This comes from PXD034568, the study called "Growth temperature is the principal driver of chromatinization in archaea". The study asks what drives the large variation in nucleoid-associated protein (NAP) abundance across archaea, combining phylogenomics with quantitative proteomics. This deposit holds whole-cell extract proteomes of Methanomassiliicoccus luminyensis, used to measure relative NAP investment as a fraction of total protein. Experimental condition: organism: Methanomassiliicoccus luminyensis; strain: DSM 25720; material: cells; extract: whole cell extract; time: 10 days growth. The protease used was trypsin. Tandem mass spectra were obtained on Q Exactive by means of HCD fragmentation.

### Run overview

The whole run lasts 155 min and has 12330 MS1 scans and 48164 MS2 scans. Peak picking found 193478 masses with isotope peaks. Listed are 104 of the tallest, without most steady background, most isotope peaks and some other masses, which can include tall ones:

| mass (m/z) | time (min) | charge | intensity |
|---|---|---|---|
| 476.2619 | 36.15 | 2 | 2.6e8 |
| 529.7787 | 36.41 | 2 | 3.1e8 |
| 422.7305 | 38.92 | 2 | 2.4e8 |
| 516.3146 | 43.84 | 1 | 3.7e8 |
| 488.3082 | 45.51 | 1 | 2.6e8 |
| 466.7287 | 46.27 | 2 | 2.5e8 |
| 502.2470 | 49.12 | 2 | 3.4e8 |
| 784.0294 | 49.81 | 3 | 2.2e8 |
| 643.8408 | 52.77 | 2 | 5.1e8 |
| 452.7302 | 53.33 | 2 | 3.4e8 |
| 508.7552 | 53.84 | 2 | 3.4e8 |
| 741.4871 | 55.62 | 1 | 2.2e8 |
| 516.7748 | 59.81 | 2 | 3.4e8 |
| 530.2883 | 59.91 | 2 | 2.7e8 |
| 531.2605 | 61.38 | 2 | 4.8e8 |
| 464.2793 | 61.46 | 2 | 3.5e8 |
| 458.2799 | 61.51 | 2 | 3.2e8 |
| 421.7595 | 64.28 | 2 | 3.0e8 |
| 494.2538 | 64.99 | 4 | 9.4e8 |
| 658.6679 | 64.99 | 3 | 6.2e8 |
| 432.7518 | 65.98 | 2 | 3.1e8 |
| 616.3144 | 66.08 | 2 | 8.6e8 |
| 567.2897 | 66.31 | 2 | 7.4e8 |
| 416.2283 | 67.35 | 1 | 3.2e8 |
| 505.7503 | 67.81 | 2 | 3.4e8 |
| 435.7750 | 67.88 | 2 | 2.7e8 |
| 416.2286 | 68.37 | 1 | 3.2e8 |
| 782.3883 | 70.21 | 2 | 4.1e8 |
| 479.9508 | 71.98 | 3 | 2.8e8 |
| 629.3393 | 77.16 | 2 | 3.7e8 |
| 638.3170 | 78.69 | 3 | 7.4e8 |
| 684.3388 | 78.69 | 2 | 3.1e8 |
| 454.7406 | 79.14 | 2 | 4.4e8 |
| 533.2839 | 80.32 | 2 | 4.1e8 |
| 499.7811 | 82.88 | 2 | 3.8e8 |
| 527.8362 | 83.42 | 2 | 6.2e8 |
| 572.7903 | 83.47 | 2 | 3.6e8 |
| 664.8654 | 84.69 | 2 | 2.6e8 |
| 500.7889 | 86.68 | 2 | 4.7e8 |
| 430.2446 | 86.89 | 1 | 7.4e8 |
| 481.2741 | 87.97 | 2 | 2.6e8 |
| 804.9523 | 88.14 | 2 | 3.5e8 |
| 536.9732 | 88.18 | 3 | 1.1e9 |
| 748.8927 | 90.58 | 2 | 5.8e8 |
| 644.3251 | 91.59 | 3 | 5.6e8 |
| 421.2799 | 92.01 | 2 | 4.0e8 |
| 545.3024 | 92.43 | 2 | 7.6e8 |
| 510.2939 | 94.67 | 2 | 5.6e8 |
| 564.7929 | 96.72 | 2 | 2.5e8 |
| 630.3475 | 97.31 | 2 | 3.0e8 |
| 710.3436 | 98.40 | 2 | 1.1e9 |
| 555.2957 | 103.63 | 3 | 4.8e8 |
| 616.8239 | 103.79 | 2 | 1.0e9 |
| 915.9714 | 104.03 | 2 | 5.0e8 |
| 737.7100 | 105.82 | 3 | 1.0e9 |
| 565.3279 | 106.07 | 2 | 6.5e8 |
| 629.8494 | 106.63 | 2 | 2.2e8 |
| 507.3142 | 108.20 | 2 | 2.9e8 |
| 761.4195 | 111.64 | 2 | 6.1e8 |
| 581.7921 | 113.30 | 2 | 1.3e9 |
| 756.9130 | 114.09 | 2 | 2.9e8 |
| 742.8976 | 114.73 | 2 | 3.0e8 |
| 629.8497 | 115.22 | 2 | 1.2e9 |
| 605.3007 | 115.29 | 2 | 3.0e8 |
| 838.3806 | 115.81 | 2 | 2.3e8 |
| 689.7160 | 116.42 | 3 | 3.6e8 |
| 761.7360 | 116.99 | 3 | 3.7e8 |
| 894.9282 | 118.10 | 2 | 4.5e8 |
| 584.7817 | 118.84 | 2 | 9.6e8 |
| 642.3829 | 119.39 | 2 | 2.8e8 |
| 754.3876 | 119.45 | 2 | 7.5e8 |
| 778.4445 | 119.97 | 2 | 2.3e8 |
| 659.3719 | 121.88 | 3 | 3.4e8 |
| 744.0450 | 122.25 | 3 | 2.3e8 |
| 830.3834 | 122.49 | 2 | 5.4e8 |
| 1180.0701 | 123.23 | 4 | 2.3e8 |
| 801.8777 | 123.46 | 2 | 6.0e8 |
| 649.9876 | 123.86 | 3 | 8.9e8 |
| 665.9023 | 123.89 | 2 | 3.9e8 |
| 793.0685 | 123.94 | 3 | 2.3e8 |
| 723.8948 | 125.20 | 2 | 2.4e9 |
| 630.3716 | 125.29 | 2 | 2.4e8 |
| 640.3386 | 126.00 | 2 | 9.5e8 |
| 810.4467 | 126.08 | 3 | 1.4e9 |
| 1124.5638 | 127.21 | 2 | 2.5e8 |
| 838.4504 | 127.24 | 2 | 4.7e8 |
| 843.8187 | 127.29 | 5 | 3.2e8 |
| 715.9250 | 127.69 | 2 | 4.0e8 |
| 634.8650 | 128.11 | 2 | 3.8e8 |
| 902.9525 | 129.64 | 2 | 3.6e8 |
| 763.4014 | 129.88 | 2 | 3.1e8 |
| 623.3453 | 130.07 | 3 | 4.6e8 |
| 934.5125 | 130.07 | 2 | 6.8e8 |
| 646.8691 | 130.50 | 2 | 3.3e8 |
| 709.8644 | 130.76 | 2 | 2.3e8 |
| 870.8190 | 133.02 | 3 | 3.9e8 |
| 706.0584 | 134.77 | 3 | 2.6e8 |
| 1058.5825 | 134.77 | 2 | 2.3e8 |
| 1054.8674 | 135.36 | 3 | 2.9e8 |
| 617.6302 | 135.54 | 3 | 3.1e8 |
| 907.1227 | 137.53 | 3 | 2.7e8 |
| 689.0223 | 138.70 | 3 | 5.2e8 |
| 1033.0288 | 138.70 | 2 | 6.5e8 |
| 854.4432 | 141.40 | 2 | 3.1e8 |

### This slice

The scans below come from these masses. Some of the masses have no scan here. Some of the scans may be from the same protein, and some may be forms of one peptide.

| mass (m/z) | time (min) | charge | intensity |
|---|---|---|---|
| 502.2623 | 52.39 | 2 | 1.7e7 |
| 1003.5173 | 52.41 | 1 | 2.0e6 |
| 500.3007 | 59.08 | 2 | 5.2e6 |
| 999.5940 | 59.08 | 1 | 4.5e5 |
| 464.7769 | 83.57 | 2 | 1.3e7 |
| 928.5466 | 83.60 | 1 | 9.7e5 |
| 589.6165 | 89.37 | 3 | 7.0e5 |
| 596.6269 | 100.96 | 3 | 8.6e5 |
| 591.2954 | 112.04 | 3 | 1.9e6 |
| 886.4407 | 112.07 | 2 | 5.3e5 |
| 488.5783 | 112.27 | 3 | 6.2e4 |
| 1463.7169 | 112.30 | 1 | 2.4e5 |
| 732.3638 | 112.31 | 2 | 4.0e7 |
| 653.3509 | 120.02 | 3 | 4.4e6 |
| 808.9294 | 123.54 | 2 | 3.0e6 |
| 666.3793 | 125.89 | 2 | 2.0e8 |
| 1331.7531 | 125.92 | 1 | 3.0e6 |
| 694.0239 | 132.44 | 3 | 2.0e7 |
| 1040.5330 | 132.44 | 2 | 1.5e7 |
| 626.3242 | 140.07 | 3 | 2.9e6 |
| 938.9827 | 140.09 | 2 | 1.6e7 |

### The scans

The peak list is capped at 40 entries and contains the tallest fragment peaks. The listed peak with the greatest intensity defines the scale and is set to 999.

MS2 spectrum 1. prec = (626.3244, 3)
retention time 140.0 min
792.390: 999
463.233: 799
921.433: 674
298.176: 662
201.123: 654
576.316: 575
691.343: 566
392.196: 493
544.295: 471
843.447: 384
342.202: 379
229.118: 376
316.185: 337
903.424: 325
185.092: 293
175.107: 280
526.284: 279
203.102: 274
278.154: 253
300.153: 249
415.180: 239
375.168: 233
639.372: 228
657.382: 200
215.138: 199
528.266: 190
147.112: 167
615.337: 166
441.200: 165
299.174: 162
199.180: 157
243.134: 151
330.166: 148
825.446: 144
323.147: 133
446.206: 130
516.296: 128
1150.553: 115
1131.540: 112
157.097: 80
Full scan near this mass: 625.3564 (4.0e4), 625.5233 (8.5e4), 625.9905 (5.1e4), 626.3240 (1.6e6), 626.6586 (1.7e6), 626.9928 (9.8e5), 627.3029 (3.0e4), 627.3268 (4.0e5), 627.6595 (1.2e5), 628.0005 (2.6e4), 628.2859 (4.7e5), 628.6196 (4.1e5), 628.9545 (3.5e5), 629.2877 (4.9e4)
Best hit: TTLLDIADIETDIANMK
Reliability: 0.99
Ions assigned:
* 147.112 = y1
* 175.107 = a2
* 185.092 = b2-H2O
* 201.123 = int LD-CO
* 203.102 = b2
* 215.138 = int TL
* 229.118 = int LD
* 243.134 = int IE
* 278.154 = y2
* 298.176 = b3-H2O
* 300.153 = int DIA
* 316.185 = b3
* 330.166 = int TDI
* 342.202 = int LLD
* 375.168 = y3-NH3
* 392.196 = y3
* 415.180 = int DIAD
* 446.206 = y4-NH3
* 463.233 = y4
* 526.284 = b5-H2O
* 544.295 = b5
* 576.316 = y5
* 639.372 = b6-H2O
* 657.382 = b6
* 691.343 = y6
* 792.390 = y7
* 843.447 = b8
* 903.424 = y8-H2O
* 921.433 = y8
* 1131.540 = y10-H2O

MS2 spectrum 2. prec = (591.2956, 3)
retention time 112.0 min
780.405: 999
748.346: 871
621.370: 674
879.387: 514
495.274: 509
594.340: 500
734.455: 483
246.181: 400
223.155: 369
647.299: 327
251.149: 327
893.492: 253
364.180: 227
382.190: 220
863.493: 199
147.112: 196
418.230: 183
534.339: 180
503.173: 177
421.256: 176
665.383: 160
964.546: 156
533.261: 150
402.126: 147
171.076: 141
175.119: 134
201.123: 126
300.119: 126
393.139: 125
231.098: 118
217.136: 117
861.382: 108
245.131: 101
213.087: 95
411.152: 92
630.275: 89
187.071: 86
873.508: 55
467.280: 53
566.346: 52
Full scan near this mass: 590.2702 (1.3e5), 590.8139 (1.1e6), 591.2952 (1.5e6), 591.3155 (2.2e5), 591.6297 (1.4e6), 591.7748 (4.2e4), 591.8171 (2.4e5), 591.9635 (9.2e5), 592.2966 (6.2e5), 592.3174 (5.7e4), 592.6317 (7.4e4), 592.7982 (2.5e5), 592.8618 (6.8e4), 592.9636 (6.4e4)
Best hit: HIMLVADLMTNDGDVK
Reliability: 0.99
Ions assigned:
* 147.112 = y1
* 187.071 = int AD
* 217.136 = int IM-CO
* 223.155 = a2
* 245.131 = int IM
* 246.181 = y2
* 251.149 = b2
* 364.180 = b3-H2O
* 382.190 = b3
* 402.126 = int NDGD
* 418.230 = y4
* 467.280 = a4
* 495.274 = b4
* 533.261 = y5
* 566.346 = a5
* 594.340 = b5
* 630.275 = y6-NH3
* 647.299 = y6
* 665.383 = b6
* 748.346 = y7
* 780.405 = b7
* 861.382 = y8-H2O
* 879.387 = y8
* 893.492 = b8

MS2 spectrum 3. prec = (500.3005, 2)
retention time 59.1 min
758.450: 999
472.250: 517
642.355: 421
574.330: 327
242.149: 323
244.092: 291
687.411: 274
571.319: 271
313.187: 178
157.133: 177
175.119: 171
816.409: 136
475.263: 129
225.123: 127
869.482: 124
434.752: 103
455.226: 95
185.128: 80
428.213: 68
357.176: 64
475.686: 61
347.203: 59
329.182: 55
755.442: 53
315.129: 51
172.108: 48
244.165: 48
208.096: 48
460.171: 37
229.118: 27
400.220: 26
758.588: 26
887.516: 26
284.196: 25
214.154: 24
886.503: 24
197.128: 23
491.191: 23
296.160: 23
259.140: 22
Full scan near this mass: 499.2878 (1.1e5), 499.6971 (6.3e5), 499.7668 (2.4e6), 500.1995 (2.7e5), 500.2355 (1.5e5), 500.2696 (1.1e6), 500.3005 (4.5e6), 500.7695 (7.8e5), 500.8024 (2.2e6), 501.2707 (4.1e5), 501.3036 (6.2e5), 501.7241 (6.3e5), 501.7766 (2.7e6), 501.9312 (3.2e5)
Best hit: LQAIVQASR(me)
Reliability: 0.85
Ions assigned:
* 157.133 = int AI-CO
* 172.108 = y1-NH3
* 185.128 = int AI
* 214.154 = a2
* 225.123 = b2-NH3
* 242.149 = b2
* 259.140 = y2-NH3
* 284.196 = int AIV
* 296.160 = b3-NH3
* 313.187 = b3
* 347.203 = y3
* 434.752 = y8-H2O++
* 475.263 = y4
* 574.330 = y5
* 687.411 = y6
* 758.450 = y7
* 869.482 = y8-NH3
* 886.503 = y8

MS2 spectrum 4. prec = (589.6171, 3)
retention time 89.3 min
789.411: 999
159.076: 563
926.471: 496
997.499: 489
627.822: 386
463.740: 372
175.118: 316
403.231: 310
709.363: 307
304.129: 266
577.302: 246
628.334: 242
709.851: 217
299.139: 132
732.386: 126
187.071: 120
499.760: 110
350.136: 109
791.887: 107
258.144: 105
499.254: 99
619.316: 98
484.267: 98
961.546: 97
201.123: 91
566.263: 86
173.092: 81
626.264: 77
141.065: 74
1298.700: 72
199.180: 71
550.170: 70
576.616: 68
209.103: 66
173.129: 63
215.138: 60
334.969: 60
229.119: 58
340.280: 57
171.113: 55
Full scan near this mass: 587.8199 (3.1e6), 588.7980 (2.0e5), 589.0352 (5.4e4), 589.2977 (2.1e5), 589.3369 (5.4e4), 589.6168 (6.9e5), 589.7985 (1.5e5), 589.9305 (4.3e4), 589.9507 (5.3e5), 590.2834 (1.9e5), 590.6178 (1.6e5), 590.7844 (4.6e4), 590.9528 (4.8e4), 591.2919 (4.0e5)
Best hit: unidentified

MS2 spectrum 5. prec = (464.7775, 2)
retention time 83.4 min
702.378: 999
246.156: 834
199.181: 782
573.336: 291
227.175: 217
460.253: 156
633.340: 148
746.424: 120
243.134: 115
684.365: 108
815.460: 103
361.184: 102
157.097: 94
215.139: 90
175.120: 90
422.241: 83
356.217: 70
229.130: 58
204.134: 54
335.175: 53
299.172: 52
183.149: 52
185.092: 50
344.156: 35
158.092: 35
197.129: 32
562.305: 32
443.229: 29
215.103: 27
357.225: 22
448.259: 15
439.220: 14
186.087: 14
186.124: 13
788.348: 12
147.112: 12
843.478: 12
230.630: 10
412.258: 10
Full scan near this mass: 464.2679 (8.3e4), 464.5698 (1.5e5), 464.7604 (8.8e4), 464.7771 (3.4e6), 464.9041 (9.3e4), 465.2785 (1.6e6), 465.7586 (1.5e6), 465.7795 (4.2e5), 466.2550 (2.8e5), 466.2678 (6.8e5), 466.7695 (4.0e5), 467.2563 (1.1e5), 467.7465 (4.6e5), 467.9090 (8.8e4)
Best hit: LIEIVDAR
Reliability: 0.98
Ions assigned:
* 158.092 = y1-NH3
* 175.120 = y1
* 199.181 = a2
* 215.103 = int VD
* 215.139 = int IE-CO
* 227.175 = b2
* 229.130 = y2-NH3
* 230.630 = y4++
* 243.134 = int IE
* 246.156 = y2
* 344.156 = y3-NH3
* 356.217 = b3
* 361.184 = y3
* 443.229 = y4-NH3
* 460.253 = y4
* 573.336 = y5
* 684.365 = y6-H2O
* 702.378 = y6
* 815.460 = y7

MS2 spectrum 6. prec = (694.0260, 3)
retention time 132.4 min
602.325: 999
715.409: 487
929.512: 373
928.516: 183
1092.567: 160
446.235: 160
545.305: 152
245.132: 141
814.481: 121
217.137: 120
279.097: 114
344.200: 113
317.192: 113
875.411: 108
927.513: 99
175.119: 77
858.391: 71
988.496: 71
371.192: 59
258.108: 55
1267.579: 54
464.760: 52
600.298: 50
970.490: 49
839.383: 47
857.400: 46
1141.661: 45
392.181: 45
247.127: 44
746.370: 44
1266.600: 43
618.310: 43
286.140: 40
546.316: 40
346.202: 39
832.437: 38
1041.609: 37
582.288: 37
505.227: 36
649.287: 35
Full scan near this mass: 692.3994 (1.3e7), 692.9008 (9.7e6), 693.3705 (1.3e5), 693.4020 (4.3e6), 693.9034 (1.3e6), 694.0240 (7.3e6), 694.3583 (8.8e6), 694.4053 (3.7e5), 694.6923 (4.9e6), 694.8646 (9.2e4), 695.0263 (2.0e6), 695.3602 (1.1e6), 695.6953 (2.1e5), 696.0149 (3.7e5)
Best hit: TTTNSIQEIYDVLGVEAAR
Reliability: 0.99
Ions assigned:
* 175.119 = y1
* 258.108 = int QE
* 279.097 = int YD
* 286.140 = b3-H2O
* 317.192 = y3
* 371.192 = int IQE
* 392.181 = int IYD
* 446.235 = y4
* 505.227 = b5
* 545.305 = y5
* 600.298 = b6-H2O
* 602.325 = y6
* 618.310 = b6
* 715.409 = y7
* 746.370 = b7
* 814.481 = y8
* 857.400 = b8-H2O
* 858.391 = b8-NH3
* 875.411 = b8
* 929.512 = y9
* 970.490 = b9-H2O
* 988.496 = b9
* 1092.567 = y10
* 1266.600 = b11

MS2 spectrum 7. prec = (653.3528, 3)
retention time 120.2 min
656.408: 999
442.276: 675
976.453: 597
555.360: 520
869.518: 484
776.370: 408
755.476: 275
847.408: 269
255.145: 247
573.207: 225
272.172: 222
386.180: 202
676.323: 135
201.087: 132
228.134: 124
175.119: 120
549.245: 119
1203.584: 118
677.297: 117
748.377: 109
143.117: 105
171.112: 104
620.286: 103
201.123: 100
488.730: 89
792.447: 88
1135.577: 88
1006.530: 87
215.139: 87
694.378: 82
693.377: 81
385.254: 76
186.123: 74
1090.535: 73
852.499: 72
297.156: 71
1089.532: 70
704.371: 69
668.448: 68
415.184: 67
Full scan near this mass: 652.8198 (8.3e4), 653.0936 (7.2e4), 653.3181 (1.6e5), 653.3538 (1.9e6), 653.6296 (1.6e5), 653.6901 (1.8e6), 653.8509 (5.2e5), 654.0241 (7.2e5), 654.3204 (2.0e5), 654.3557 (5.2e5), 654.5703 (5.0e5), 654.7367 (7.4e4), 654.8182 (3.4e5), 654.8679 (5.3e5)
Best hit: TFHYAGVAEINVTLGLPR
Reliability: 0.99
Ions assigned:
* 143.117 = int VA-CO
* 171.112 = int VA
* 175.119 = y1
* 201.087 = int AE
* 201.123 = int VT
* 215.139 = int TL
* 228.134 = int IN
* 255.145 = y2-NH3
* 272.172 = y2
* 385.254 = y3
* 386.180 = b3
* 442.276 = y4
* 488.730 = b9++
* 549.245 = b4
* 555.360 = y5
* 620.286 = b5
* 656.408 = y6
* 677.297 = b6
* 748.377 = a7
* 755.476 = y7
* 776.370 = b7
* 847.408 = b8
* 852.499 = y8-NH3
* 869.518 = y8
* 976.453 = b9
* 1089.532 = b10
* 1090.535 = b10 13C
* 1203.584 = b11

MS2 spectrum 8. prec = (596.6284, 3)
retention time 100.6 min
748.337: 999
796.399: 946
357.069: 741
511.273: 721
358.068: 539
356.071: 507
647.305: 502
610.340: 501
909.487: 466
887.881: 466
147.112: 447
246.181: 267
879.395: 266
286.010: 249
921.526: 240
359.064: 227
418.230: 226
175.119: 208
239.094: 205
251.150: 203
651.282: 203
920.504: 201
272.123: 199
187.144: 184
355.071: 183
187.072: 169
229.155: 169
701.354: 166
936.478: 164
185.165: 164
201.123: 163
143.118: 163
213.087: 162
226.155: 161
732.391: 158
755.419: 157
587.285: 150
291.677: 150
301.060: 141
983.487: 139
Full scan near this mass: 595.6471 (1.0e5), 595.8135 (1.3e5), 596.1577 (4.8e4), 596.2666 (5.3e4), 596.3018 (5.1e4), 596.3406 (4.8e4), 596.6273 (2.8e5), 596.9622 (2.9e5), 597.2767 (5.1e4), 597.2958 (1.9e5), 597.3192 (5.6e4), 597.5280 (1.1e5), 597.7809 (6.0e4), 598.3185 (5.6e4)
Relative to scan 2, the neutral mass is about 16.00 Da heavier. The peaks in common include scan 2's b2, y1, y2, y4, y6, y7 and y8. Moved by the same mass: scan 2's b4 to 511.273, b5 to 610.340, b7 to 796.399, b8 to 909.487.
Best hit: HIM(ox)LVADLMTNDGDVK
Reliability: 0.99
Ions assigned:
* 147.112 = y1
* 187.072 = int AD
* 229.155 = y2-NH3
* 246.181 = y2
* 251.150 = b2
* 272.123 = int GDV
* 418.230 = y4
* 511.273 = b4
* 610.340 = b5
* 647.305 = y6
* 748.337 = y7
* 796.399 = b7
* 879.395 = y8
* 909.487 = b8

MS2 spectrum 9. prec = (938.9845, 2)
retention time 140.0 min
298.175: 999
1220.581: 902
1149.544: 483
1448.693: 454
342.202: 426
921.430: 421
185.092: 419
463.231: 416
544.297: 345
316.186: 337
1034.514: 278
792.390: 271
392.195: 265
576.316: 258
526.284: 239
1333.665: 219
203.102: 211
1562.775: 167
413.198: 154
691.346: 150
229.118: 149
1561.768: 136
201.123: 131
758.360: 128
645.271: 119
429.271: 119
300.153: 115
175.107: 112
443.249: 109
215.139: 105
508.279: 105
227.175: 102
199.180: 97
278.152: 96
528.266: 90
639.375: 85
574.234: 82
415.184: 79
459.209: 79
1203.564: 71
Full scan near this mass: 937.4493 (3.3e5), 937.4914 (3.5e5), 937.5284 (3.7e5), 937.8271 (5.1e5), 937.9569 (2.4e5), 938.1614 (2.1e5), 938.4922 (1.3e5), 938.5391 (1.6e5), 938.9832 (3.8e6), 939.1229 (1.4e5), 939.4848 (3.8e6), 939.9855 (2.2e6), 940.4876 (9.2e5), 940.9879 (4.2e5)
The same neutral mass as scan 1, in a different charge state and at about the same time. The peaks in common include scan 1's b5, y2, y3, y4, y5, y6, y7 and y8.
Best hit: TTLLDIADIETDIANMK
Reliability: 0.99
Ions assigned:
* 175.107 = a2
* 185.092 = b2-H2O
* 199.180 = int LL-CO
* 201.123 = int LD-CO
* 203.102 = b2
* 215.139 = int TL
* 227.175 = int LL
* 229.118 = int LD
* 278.152 = y2
* 298.175 = b3-H2O
* 300.153 = int DIA
* 316.186 = b3
* 342.202 = int LLD
* 392.195 = y3
* 415.184 = int DIAD
* 429.271 = b4
* 443.249 = int TLLD
* 459.209 = int DIET
* 463.231 = y4
* 526.284 = b5-H2O
* 544.297 = b5
* 576.316 = y5
* 639.375 = b6-H2O
* 691.346 = y6
* 792.390 = y7
* 921.430 = y8
* 1034.514 = y9
* 1149.544 = y10
* 1203.564 = y11-NH3
* 1220.581 = y11
* 1333.665 = y12
* 1448.693 = y13
* 1561.768 = y14
* 1562.775 = y14 13C

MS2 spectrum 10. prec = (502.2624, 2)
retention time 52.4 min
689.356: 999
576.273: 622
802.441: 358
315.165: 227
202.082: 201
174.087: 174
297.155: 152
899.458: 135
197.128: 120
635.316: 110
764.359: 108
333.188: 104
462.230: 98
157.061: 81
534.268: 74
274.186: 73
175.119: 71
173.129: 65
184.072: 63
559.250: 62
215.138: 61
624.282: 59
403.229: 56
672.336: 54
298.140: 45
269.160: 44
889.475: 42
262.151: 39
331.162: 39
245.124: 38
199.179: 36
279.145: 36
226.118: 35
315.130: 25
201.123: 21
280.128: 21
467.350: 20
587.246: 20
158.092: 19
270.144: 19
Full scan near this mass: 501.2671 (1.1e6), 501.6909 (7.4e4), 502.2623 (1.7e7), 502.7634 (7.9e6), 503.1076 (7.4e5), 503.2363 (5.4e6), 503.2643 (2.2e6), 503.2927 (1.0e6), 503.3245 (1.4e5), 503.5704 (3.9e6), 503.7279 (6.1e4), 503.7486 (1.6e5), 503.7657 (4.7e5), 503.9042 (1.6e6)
Best hit: NSIINEASR
Reliability: 0.99
Ions assigned:
* 158.092 = y1-NH3
* 173.129 = int SI-CO
* 174.087 = a2
* 175.119 = y1
* 184.072 = b2-H2O
* 201.123 = int SI
* 202.082 = b2
* 245.124 = y2-NH3
* 262.151 = y2
* 280.128 = y5-NH3++
* 297.155 = b3-H2O
* 298.140 = b3-NH3
* 315.130 = int NEA
* 315.165 = b3
* 333.188 = y3
* 462.230 = y4
* 559.250 = y5-NH3
* 576.273 = y5
* 672.336 = y6-NH3
* 689.356 = y6
* 802.441 = y7
* 889.475 = y8

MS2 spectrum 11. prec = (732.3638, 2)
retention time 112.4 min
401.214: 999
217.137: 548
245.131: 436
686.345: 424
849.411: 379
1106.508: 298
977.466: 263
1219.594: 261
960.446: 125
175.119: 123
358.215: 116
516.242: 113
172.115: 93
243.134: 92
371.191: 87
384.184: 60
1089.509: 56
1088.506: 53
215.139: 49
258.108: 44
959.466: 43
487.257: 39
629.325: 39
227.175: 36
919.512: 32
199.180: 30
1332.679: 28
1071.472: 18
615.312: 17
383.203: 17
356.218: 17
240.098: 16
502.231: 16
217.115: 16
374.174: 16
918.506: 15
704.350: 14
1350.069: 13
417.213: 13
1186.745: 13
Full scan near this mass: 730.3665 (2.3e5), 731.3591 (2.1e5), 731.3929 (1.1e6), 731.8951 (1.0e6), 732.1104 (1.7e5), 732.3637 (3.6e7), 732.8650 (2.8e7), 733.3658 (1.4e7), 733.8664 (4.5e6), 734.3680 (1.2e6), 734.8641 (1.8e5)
Best hit: MLLEQYGLDPER
Reliability: 0.99
Ions assigned:
* 175.119 = y1
* 199.180 = int LL-CO
* 215.139 = int LE-CO
* 217.137 = a2
* 227.175 = int LL
* 240.098 = int EQ-H2O
* 243.134 = int LE
* 245.131 = b2
* 258.108 = int EQ
* 356.218 = int LLE
* 358.215 = b3
* 371.191 = int LEQ
* 383.203 = y3-H2O
* 384.184 = y3-NH3
* 401.214 = y3
* 487.257 = b4
* 516.242 = y4
* 615.312 = b5
* 629.325 = y5
* 686.345 = y6
* 849.411 = y7
* 959.466 = y8-H2O
* 960.446 = y8-NH3
* 977.466 = y8
* 1088.506 = y9-H2O
* 1089.509 = y9-H2O 13C
* 1106.508 = y9
* 1219.594 = y10
* 1332.679 = y11

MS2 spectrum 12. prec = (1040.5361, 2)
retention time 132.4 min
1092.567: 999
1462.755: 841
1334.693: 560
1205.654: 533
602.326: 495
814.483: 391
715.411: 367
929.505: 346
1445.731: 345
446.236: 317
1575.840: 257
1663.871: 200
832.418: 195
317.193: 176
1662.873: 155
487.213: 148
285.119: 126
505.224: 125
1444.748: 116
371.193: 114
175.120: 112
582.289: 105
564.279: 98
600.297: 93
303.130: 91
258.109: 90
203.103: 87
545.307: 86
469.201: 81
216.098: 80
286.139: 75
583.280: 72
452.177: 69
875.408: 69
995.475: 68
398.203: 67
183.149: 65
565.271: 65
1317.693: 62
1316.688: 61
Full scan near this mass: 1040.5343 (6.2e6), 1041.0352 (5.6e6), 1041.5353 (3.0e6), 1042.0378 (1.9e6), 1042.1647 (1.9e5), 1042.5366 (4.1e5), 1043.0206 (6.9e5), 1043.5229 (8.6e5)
Same neutral mass as scan 6, in a different charge state and at about the same time. Shared peaks include scan 6's y3, y4, y5, y6, y7, y8, y9 and y10.
Best hit: TTTNSIQEIYDVLGVEAAR
Reliability: 0.99
Ions assigned:
* 175.120 = y1
* 203.103 = b2
* 216.098 = int TN
* 258.109 = int QE
* 285.119 = int TNS-H2O
* 286.139 = b3-H2O
* 303.130 = int TNS
* 317.193 = y3
* 371.193 = int IQE
* 446.236 = y4
* 487.213 = b5-H2O
* 505.224 = b5
* 545.307 = y5
* 600.297 = b6-H2O
* 602.326 = y6
* 715.411 = y7
* 814.483 = y8
* 875.408 = b8
* 929.505 = y9
* 1092.567 = y10
* 1205.654 = y11
* 1316.688 = y12-H2O
* 1317.693 = y12-H2O 13C
* 1334.693 = y12
* 1444.748 = y13-H2O
* 1445.731 = y13-NH3
* 1462.755 = y13
* 1575.840 = y14
* 1662.873 = y15
* 1663.871 = y15 13C

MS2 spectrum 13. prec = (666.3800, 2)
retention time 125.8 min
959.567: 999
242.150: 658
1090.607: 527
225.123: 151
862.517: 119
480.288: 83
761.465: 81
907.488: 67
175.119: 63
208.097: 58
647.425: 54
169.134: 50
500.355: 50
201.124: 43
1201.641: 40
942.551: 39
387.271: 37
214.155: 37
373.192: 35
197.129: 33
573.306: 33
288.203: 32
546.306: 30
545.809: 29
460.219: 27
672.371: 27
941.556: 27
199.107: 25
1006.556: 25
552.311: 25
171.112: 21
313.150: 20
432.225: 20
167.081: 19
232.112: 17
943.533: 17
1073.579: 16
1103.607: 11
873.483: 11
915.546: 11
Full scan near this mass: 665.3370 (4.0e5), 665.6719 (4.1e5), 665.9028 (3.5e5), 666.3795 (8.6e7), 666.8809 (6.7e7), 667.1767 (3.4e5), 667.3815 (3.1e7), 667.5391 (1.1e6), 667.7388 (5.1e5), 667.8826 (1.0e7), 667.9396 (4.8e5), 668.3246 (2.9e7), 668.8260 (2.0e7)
Best hit: LQMPTNFLVIR
Reliability: 0.99
Ions assigned:
* 171.112 = int PT-CO
* 175.119 = y1
* 199.107 = int PT
* 214.155 = a2
* 225.123 = b2-NH3
* 242.150 = b2
* 288.203 = y2
* 313.150 = int PTN
* 373.192 = b3
* 387.271 = y3
* 460.219 = int PTNF
* 480.288 = y8++
* 500.355 = y4
* 545.809 = y9++
* 546.306 = y9++ 13C
* 573.306 = int PTNFL
* 647.425 = y5
* 672.371 = int PTNFLV
* 761.465 = y6
* 862.517 = y7
* 941.556 = y8-H2O
* 959.567 = y8
* 1073.579 = y9-NH3
* 1090.607 = y9
* 1201.641 = y10-NH3

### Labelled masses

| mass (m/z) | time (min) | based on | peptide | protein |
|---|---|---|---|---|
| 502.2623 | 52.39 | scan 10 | NSIINEASR | rpo1C |
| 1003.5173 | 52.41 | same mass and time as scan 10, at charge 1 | NSIINEASR | rpo1C |
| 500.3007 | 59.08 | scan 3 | LQAIVQASR(me) | rpo1C |
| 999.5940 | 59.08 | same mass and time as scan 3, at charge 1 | LQAIVQASR(me) | rpo1C |
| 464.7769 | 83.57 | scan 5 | LIEIVDAR | rpo1C |
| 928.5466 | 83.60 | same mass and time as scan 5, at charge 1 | LIEIVDAR | rpo1C |
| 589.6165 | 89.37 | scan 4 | unknown | - |
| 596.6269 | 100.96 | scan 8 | HIM(ox)LVADLMTNDGDVK | rpo1C |
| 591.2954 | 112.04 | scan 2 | HIMLVADLMTNDGDVK | rpo1C |
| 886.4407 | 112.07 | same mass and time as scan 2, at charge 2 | HIMLVADLMTNDGDVK | rpo1C |
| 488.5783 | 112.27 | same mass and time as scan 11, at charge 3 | MLLEQYGLDPER | Methyl-viologen-reducing hydrogenase delta subunit (U5Q570) |
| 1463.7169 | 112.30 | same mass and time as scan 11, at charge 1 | MLLEQYGLDPER | Methyl-viologen-reducing hydrogenase delta subunit (U5Q570) |
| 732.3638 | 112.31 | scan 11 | MLLEQYGLDPER | Methyl-viologen-reducing hydrogenase delta subunit (U5Q570) |
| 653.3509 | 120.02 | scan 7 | TFHYAGVAEINVTLGLPR | rpo1C |
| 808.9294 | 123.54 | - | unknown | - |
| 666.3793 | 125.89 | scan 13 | LQMPTNFLVIR | Methyl-viologen-reducing hydrogenase delta subunit (U5Q570) |
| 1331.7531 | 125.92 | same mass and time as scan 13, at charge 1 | LQMPTNFLVIR | Methyl-viologen-reducing hydrogenase delta subunit (U5Q570) |
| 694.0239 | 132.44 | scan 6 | TTTNSIQEIYDVLGVEAAR | rpo1C |
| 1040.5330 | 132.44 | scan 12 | TTTNSIQEIYDVLGVEAAR | rpo1C |
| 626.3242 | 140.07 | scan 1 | TTLLDIADIETDIANMK | rpo1C |
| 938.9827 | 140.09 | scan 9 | TTLLDIADIETDIANMK | rpo1C |

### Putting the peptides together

- Scans 1, 2, 3, 5, 6, 7, 8, 9, 10 and 12: 7 peptides of DNA-directed RNA polymerase subunit Rpo1C (rpo1C, R9T973, Methanomassiliicoccus intestinalis). These scans cover residues 175-200, 233-249, 302-310, 355-382 and 395-410 of its 483 residues.
- Scans 11 and 13: 2 peptides of Methyl-viologen-reducing hydrogenase delta subunit (MMINT_04820, U5Q570, Methanomassiliicoccus intestinalis). These scans cover residues 34-44 and 95-106 of its 153 residues.